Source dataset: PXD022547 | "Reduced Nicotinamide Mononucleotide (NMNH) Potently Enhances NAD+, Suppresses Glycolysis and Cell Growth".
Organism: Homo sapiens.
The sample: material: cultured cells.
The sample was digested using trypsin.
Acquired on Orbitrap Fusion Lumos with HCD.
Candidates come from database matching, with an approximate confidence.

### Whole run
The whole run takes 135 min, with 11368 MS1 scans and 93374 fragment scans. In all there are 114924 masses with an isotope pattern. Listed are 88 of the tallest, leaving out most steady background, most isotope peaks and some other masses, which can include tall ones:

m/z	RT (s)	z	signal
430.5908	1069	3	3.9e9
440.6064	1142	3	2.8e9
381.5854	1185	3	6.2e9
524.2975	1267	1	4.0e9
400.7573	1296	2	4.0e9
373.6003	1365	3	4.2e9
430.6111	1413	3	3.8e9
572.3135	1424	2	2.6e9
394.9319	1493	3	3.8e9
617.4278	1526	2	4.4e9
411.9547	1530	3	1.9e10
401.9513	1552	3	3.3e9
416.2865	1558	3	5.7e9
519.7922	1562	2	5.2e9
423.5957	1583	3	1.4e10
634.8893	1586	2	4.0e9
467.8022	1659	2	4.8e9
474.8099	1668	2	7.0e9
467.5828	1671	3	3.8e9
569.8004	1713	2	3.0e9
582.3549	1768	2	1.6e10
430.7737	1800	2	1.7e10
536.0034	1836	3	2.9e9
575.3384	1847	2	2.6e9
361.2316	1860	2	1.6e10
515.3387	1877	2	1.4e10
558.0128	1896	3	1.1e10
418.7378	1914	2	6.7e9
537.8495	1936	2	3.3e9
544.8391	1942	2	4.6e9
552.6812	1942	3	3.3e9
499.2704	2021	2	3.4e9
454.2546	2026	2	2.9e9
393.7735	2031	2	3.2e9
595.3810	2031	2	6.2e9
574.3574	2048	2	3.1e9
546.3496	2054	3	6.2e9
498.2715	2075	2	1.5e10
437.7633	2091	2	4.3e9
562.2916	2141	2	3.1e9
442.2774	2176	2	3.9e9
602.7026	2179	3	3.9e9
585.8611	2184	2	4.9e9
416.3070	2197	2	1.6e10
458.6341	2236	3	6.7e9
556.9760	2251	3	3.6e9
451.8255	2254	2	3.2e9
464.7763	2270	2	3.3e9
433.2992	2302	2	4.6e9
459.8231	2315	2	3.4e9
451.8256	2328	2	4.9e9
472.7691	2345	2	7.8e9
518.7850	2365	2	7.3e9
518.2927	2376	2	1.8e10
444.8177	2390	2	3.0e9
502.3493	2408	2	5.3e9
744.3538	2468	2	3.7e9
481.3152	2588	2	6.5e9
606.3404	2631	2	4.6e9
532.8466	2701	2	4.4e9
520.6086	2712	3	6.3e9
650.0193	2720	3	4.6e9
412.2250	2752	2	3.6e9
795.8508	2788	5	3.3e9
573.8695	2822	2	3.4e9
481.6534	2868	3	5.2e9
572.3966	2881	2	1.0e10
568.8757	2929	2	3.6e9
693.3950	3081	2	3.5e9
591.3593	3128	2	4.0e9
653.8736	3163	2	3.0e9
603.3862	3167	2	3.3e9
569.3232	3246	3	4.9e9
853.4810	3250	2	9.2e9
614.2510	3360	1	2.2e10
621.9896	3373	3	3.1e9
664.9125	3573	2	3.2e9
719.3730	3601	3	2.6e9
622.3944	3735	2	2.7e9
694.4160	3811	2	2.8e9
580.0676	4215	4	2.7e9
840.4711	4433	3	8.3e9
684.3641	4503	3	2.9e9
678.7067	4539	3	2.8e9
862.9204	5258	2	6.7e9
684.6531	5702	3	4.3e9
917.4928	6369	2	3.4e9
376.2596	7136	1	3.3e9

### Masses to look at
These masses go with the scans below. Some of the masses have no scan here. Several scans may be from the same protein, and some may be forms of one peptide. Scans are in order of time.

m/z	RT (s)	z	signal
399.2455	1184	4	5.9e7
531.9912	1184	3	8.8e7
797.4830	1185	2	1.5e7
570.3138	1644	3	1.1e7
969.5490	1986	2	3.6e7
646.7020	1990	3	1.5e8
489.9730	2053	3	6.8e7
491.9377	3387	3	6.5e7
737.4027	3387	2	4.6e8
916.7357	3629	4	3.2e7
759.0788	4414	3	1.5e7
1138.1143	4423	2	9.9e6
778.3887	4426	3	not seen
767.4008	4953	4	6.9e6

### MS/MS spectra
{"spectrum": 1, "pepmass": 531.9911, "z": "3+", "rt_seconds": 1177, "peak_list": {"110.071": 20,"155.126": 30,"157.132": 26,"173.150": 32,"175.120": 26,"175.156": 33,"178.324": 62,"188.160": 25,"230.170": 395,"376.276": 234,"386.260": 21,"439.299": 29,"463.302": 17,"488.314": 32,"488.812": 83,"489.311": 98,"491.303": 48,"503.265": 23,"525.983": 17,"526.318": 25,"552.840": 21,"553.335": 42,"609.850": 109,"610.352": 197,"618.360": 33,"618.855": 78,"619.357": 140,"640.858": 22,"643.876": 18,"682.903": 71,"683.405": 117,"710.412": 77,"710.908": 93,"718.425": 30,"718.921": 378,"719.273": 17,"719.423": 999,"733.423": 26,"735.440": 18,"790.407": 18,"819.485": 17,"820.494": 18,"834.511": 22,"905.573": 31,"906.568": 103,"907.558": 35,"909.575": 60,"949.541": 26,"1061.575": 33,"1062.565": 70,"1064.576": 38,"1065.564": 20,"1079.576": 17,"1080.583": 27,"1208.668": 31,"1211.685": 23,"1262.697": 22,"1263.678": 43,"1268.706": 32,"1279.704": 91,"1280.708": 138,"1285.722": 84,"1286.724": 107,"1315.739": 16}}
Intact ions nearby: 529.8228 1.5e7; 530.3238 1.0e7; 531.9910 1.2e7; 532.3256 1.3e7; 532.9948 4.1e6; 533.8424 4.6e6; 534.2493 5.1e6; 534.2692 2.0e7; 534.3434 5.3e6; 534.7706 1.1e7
Putative peptide: MK(tmt)EK(tmt)QDK(tmt) (0.98)
Interpreted peaks: 376.28 -> y1; 491.30 -> y2; 619.36 -> y3; 488.81 -> y4²⁺; 553.34 -> y5²⁺; 489.31 -> b2; 618.36 -> b3; 488.31 -> b4²⁺; 609.85 -> b6²⁺; 525.98 -> prec-H2O³⁺; 526.32 -> prec-NH3³⁺; 230.17 -> whole tag

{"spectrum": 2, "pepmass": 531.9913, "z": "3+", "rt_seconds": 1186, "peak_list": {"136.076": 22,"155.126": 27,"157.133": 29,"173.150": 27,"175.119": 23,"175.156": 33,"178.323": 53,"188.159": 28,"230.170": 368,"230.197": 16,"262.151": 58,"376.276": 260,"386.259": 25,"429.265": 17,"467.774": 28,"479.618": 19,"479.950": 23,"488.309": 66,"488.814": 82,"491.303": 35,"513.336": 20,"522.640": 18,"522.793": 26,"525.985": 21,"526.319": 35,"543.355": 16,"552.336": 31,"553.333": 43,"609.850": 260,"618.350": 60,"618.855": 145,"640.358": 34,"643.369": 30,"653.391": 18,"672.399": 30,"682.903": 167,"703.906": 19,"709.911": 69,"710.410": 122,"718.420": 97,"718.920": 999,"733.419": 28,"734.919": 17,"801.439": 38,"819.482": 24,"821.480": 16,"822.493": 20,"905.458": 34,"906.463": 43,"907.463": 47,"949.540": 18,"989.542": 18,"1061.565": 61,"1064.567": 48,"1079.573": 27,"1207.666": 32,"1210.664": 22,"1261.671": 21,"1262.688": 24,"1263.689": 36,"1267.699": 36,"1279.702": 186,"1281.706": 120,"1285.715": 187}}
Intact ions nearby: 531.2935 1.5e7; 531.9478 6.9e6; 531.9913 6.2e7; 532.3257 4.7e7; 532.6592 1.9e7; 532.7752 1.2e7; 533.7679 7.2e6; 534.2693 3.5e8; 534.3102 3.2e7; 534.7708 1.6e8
The same precursor as scan 1 and at about the same time. Recurring here: that scan's b3, b4²⁺, b6²⁺, y1, y2, y4²⁺ and y5²⁺.
Putative peptide: MK(tmt)EK(tmt)QDK(tmt) (0.95)
Interpreted peaks: 376.28 -> y1; 491.30 -> y2; 488.81 -> y4²⁺; 553.33 -> y5²⁺; 618.35 -> b3; 488.31 -> b4²⁺; 552.34 -> b5²⁺; 609.85 -> b6²⁺; 525.99 -> prec-H2O³⁺; 526.32 -> prec-NH3³⁺; 230.17 -> whole tag

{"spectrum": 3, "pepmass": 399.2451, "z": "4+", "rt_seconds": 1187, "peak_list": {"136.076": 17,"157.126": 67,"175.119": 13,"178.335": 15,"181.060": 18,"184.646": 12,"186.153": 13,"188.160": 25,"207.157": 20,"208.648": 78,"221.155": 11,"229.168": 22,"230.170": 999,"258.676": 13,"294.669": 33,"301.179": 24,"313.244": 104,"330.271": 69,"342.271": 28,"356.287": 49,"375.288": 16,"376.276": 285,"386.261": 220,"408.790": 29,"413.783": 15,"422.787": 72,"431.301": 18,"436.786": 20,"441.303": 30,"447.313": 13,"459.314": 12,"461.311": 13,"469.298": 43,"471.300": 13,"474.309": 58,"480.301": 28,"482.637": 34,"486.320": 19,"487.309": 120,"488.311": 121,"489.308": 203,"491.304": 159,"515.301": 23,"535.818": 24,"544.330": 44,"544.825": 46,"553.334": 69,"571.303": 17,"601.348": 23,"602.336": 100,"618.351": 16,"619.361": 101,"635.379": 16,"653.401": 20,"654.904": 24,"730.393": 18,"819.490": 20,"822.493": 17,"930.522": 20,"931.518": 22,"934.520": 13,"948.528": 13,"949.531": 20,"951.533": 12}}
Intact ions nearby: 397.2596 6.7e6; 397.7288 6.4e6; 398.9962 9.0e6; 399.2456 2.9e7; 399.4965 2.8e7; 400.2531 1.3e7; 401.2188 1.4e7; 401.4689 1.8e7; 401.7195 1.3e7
The same neutral mass as scan 1, at another charge and at about the same time. Recurring here: scan 1's b2, b3, b4²⁺, y1, y2, y3 and y5²⁺.
Putative peptide: MK(tmt)EK(tmt)QDK(tmt) (0.99)
Interpreted peaks: 376.28 -> y1; 491.30 -> y2; 619.36 -> y3; 553.33 -> y5²⁺; 489.31 -> b2; 618.35 -> b3; 488.31 -> b4²⁺; 601.35 -> y3-H2O; 602.34 -> y3-NH3; 301.18 -> y3-H2O²⁺; 480.30 -> y4-NH3²⁺; 544.33 -> y5-H2O²⁺; 544.83 -> y5-NH3²⁺; 471.30 -> b2-H2O; 461.31 -> a2; 730.39 -> internal-EK(tmt)QD; 230.17 -> whole tag

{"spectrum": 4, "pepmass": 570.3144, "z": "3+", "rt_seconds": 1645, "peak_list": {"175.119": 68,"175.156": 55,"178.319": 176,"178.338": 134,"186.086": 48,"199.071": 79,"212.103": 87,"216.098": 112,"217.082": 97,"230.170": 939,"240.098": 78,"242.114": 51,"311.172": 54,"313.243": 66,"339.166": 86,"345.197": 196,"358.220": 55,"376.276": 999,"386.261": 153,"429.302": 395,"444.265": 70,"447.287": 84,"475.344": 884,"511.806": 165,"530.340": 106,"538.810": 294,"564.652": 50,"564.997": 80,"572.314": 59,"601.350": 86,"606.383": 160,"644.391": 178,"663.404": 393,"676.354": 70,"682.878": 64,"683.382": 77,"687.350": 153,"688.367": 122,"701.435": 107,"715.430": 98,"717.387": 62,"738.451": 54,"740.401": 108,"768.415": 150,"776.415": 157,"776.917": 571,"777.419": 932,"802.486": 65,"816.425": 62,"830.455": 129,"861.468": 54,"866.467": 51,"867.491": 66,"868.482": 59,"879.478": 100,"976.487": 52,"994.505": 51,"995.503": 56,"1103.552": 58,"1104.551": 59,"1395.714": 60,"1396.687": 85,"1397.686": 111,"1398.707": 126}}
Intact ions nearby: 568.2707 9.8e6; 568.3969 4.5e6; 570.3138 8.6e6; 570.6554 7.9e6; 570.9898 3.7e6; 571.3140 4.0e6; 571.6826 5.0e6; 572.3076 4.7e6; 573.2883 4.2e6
Putative peptide: AK(tmt)TNADTDGMVK(tmt) (0.99)
Interpreted peaks: 376.28 -> y1; 475.34 -> y2; 606.38 -> y3; 663.40 -> y4; 879.48 -> y6; 994.51 -> y7; 429.30 -> b2; 644.39 -> b4; 715.43 -> b5; 358.22 -> b5²⁺; 830.46 -> b6; 1103.55 -> b9; 861.47 -> y6-H2O; 976.49 -> y7-H2O; 230.17 -> whole tag; 995.50 -> y7 isotope; 1104.55 -> b9 isotope

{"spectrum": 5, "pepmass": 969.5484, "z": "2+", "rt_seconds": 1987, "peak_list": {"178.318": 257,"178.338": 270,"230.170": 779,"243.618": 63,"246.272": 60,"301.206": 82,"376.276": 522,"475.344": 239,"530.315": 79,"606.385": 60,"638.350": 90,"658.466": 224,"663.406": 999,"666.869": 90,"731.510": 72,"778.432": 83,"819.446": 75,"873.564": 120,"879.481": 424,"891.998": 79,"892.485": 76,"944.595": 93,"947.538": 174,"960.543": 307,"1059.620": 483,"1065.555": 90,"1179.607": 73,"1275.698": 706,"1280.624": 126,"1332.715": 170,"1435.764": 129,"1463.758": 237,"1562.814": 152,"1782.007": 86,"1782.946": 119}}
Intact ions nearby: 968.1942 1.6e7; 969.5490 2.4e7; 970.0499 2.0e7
Against scan 4, this peptide measures about 229.16 Da heavier. Recurring here: that scan's y1, y2, y3, y4 and y6. Moved by the same mass: that scan's b2 to 658.47, b4 to 873.56, b5 to 944.60, b6 to 1059.62, b9 to 1332.72.
Putative peptide: (tmt)-AK(tmt)TNADTDGMVK(tmt) (0.99)
Interpreted peaks: 376.28 -> y1; 475.34 -> y2; 606.39 -> y3; 663.41 -> y4; 778.43 -> y5; 879.48 -> y6; 1065.56 -> y8; 1280.62 -> y10; 819.45 -> y11²⁺; 301.21 -> b1; 658.47 -> b2; 873.56 -> b4; 944.60 -> b5; 1059.62 -> b6; 530.32 -> b6²⁺; 1275.70 -> b8; 638.35 -> b8²⁺; 1332.72 -> b9; 666.87 -> b9²⁺; 1463.76 -> b10; 1562.81 -> b11; 731.51 -> a3; 1435.76 -> a10; 960.54 -> prec-H2O²⁺; 230.17 -> whole tag

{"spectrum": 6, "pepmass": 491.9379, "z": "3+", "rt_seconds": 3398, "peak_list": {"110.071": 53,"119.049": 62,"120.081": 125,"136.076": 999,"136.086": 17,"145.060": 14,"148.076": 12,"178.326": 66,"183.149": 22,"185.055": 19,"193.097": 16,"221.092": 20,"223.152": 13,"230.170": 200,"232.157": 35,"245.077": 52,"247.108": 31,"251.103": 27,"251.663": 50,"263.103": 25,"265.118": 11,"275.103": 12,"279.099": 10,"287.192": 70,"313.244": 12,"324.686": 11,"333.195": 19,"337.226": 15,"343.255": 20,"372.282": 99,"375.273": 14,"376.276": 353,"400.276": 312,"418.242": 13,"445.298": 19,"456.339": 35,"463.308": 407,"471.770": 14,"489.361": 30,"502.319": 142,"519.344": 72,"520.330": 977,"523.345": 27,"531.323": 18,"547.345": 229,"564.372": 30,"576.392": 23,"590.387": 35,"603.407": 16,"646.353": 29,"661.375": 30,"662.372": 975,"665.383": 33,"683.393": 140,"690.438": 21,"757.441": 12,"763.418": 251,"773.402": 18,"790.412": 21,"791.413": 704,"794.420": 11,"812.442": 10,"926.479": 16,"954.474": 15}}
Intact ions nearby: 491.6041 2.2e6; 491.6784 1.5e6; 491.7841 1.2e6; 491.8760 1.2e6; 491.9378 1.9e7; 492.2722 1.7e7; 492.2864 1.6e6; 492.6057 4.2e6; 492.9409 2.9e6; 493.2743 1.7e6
Putative peptide: (tmt)-GLFDEYGSK(tmt) (0.99)
Interpreted peaks: 376.28 -> y1; 463.31 -> y2; 232.16 -> y2²⁺; 520.33 -> y3; 683.39 -> y4; 812.44 -> y5; 287.19 -> b1; 400.28 -> b2; 547.35 -> b3; 662.37 -> b4; 791.41 -> b5; 954.47 -> b6; 445.30 -> y2-H2O; 223.15 -> y2-H2O²⁺; 502.32 -> y3-H2O; 251.66 -> y3-H2O²⁺; 665.38 -> y4-H2O; 333.20 -> y4-H2O²⁺; 794.42 -> y5-H2O; 773.40 -> b5-H2O; 372.28 -> a2; 763.42 -> a5; 926.48 -> a6; 145.06 -> internal-GS; 193.10 -> internal-YG-CO; 221.09 -> internal-YG; 245.08 -> internal-DE; 263.10 -> internal-FD; 120.08 -> Imm-F; 136.08 -> Imm-Y; 230.17 -> whole tag

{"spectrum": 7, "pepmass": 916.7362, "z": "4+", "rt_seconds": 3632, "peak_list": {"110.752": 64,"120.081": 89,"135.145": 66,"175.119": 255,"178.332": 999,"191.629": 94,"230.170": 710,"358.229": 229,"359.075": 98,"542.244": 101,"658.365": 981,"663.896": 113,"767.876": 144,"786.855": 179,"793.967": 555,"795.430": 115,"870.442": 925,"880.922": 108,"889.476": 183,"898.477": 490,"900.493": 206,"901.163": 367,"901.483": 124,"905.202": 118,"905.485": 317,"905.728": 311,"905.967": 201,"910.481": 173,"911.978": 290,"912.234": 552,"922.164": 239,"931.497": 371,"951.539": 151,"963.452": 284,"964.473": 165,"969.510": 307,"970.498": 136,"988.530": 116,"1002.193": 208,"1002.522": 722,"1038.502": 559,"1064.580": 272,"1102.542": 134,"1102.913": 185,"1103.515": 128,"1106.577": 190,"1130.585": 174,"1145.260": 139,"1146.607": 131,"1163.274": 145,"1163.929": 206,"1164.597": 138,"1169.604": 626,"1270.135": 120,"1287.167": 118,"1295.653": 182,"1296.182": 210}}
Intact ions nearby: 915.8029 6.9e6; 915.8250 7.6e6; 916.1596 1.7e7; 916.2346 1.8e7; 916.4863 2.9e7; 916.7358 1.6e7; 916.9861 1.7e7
Putative peptide: (tmt)-QQSTSSDRVSQTPESLDFLK(tmt)VPDQGAAGVR isolated at M+2 (0.90)
Interpreted peaks: 175.12 -> y1; 658.37 -> y7; 870.44 -> y9; 969.51 -> y10; 663.90 -> y11²⁺; 793.97 -> y13²⁺; 951.54 -> y16²⁺; 1064.58 -> y18²⁺; 900.49 -> y23³⁺; 358.23 -> b1; 963.45 -> b7; 767.88 -> b12²⁺; 880.92 -> b14²⁺; 1038.50 -> b17²⁺; 898.48 -> b20³⁺; 931.50 -> b21³⁺; 1002.19 -> b23³⁺; 1163.27 -> b29³⁺; 1106.58 -> y19-NH3²⁺; 1102.54 -> b8-NH3; 1103.52 -> b18-NH3²⁺; 911.98 -> prec-NH3⁴⁺; 542.24 -> internal-PESLD; 120.08 -> Imm-F; 230.17 -> whole tag; 912.23 -> prec-NH3⁴⁺ isotope; 1002.52 -> b23³⁺ isotope

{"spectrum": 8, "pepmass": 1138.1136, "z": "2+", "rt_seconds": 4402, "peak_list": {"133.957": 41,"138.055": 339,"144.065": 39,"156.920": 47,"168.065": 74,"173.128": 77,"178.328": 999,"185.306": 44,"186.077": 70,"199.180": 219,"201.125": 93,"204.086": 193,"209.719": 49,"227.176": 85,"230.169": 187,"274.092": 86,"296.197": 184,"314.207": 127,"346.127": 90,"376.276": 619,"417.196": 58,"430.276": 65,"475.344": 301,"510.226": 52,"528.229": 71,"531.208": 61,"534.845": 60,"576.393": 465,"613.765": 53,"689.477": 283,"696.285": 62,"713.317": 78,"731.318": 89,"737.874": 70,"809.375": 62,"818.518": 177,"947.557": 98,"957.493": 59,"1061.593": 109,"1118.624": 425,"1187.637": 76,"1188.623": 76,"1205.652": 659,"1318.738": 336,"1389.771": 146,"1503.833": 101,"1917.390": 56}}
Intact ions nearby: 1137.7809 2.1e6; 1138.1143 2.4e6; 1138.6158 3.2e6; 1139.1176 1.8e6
Putative peptide: LISLTDENALSGNEELTVK(tmt) (0.99)
Interpreted peaks: 376.28 -> y1; 475.34 -> y2; 576.39 -> y3; 689.48 -> y4; 818.52 -> y5; 947.56 -> y6; 1061.59 -> y7; 1118.62 -> y8; 1205.65 -> y9; 1318.74 -> y10; 1389.77 -> y11; 1503.83 -> y12; 227.18 -> b2; 314.21 -> b3; 957.49 -> b9; 1187.64 -> y9-H2O; 1188.62 -> y9-NH3; 296.20 -> b3-H2O; 199.18 -> a2; 173.13 -> internal-IS-CO; 201.13 -> internal-IS; 346.13 -> internal-TDE; 417.20 -> internal-SLTD; 230.17 -> whole tag

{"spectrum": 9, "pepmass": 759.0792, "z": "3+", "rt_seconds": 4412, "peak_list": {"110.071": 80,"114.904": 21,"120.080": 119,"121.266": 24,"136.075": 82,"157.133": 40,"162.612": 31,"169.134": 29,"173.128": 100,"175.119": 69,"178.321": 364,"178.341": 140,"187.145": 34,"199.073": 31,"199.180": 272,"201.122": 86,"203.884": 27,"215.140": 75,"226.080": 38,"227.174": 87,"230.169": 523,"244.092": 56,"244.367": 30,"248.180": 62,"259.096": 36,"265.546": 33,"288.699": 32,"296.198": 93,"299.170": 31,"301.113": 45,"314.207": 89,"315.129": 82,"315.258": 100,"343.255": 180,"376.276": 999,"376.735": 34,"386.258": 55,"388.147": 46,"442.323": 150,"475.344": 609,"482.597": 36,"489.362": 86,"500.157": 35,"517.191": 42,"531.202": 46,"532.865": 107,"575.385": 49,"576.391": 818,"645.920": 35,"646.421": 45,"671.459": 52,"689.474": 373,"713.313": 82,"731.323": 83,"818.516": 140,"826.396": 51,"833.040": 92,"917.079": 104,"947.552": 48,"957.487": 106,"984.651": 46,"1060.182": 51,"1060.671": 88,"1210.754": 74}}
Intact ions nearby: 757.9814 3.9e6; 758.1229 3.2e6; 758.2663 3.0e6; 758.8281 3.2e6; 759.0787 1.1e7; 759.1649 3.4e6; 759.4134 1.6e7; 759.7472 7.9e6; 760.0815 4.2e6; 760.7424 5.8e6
The same neutral mass as scan 8, at another charge and at about the same time. Recurring here: that scan's b3, b9, y1, y2, y3, y4, y5 and y6.
Putative peptide: LISLTDENALSGNEELTVK(tmt) (0.99)
Interpreted peaks: 376.28 -> y1; 475.34 -> y2; 576.39 -> y3; 288.70 -> y3²⁺; 689.47 -> y4; 818.52 -> y5; 947.55 -> y6; 227.17 -> b2; 314.21 -> b3; 957.49 -> b9; 671.46 -> y4-H2O; 296.20 -> b3-H2O; 199.18 -> a2; 173.13 -> internal-IS-CO; 187.15 -> internal-LT-CO; 201.12 -> internal-IS; 215.14 -> internal-LT; 226.08 -> internal-EN-H2O; 244.09 -> internal-EN; 299.17 -> internal-NAL; 301.11 -> internal-GNE; 315.13 -> internal-ENA; 388.15 -> internal-SGNE; 230.17 -> whole tag

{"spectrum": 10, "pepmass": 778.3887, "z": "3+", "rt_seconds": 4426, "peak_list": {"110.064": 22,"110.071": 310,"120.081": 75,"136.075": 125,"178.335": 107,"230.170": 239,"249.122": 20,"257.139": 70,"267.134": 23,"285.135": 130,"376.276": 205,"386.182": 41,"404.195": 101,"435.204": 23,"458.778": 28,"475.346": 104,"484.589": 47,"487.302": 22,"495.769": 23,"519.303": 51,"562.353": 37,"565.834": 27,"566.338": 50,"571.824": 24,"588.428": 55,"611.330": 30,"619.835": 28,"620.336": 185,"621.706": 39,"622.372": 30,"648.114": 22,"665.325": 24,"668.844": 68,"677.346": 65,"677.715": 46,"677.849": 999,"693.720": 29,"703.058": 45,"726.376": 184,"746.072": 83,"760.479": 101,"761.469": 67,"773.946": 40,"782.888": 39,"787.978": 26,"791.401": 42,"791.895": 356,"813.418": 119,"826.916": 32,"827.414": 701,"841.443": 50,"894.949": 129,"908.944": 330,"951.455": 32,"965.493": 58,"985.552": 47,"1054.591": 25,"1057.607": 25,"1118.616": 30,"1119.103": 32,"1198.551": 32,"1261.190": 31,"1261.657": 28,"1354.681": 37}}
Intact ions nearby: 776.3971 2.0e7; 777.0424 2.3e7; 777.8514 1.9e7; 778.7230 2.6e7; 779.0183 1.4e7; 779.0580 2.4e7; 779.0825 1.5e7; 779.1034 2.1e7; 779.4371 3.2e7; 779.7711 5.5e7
Putative peptide: (tmt)-SFSK(tmt)ESDDPMAYIHFT (0.99)
Interpreted peaks: 267.13 -> y2; 404.20 -> y3; 519.30 -> b5²⁺; 620.34 -> b7²⁺; 1354.68 -> b8; 677.85 -> b8²⁺; 726.38 -> b9²⁺; 791.90 -> b10²⁺; 827.41 -> b11²⁺; 908.94 -> b12²⁺; 965.49 -> b13²⁺; 249.12 -> y2-H2O; 386.18 -> y3-H2O; 611.33 -> b7-H2O²⁺; 668.84 -> b8-H2O²⁺; 782.89 -> b10-H2O²⁺; 257.14 -> internal-HF-CO; 285.14 -> internal-HF; 110.07 -> Imm-H; 120.08 -> Imm-F; 136.08 -> Imm-Y; 230.17 -> whole tag

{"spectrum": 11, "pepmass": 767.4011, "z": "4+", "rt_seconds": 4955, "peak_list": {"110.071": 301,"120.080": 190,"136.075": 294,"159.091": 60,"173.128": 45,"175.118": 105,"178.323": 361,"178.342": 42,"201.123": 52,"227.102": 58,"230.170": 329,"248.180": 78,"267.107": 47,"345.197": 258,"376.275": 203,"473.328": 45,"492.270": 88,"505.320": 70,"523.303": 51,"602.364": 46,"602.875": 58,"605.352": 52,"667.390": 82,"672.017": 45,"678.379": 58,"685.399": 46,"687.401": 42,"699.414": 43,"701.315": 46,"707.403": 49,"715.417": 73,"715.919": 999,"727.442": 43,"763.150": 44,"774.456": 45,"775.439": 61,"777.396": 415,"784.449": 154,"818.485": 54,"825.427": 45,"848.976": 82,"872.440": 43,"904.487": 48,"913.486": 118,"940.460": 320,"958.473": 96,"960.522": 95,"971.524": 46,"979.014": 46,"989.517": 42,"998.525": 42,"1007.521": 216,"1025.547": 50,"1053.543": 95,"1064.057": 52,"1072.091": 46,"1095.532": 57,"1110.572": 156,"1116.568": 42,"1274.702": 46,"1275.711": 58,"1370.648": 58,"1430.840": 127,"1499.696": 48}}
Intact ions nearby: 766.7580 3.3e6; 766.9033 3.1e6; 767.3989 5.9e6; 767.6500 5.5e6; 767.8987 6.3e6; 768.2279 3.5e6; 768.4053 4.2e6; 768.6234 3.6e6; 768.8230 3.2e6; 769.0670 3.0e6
Putative peptide: (tmt)-N(deam)FIGDYIGMEEHPELQQFVGK(tmt)R (0.99)
Interpreted peaks: 175.12 -> y1; 602.88 -> y8²⁺; 667.39 -> y9²⁺; 1430.84 -> y10; 715.92 -> y10²⁺; 784.45 -> y11²⁺; 523.30 -> y11³⁺; 848.98 -> y12²⁺; 913.49 -> y13²⁺; 979.01 -> y14²⁺; 1007.52 -> y15²⁺; 672.02 -> y15³⁺; 1064.06 -> y16²⁺; 345.20 -> b1; 492.27 -> b2; 605.35 -> b3; 777.40 -> b5; 940.46 -> b6; 1053.54 -> b7; 1110.57 -> b8; 1370.65 -> b10; 1499.70 -> b11; 707.40 -> y10-NH3²⁺; 775.44 -> y11-H2O²⁺; 904.49 -> y13-H2O²⁺; 998.53 -> y15-H2O²⁺; 1025.55 -> a7; 763.15 -> prec-NH3⁴⁺; 227.10 -> internal-PE; 267.11 -> internal-EH; 110.07 -> Imm-H; 120.08 -> Imm-F; 136.08 -> Imm-Y; 230.17 -> whole tag

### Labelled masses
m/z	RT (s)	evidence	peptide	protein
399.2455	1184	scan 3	MK(tmt)EK(tmt)QDK(tmt)	HSP90B1 (or a close relative)
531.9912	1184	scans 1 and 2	MK(tmt)EK(tmt)QDK(tmt)	HSP90B1 (or a close relative)
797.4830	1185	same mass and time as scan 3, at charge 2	MK(tmt)EK(tmt)QDK(tmt)	HSP90B1 (or a close relative)
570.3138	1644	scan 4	AK(tmt)TNADTDGMVK(tmt)	DLD
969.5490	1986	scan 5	(tmt)-AK(tmt)TNADTDGMVK(tmt)	DLD
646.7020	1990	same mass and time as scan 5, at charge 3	(tmt)-AK(tmt)TNADTDGMVK(tmt)	DLD
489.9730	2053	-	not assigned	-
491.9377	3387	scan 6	(tmt)-GLFDEYGSK(tmt)	HSP90B1 (or a close relative)
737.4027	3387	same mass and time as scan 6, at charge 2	(tmt)-GLFDEYGSK(tmt)	HSP90B1 (or a close relative)
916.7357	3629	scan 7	(tmt)-QQSTSSDRVSQTPESLDFLK(tmt)VPDQGAAGVR isolated at M+2	MYO1E
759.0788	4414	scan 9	LISLTDENALSGNEELTVK(tmt)	HSP90B1
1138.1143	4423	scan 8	LISLTDENALSGNEELTVK(tmt)	HSP90B1
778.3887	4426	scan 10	(tmt)-SFSK(tmt)ESDDPMAYIHFT	HSP90B1
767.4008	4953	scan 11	(tmt)-N(deam)FIGDYIGMEEHPELQQFVGK(tmt)R	MYO1E

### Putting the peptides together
- Scans 1, 2, 3, 6, 8, 9 and 10: 4 peptides of Endoplasmin (HSP90B1, P14625). These scans cover residues 117-135, 361-376, 396-404 and 531-537 of its 803 residues. 2 of the peptides could also come from a close relative.
- Scans 7 and 11: 2 peptides of Unconventional myosin-Ie (MYO1E, Q12965). These scans cover residues 740-761 and 1000-1029 of its 1108 residues.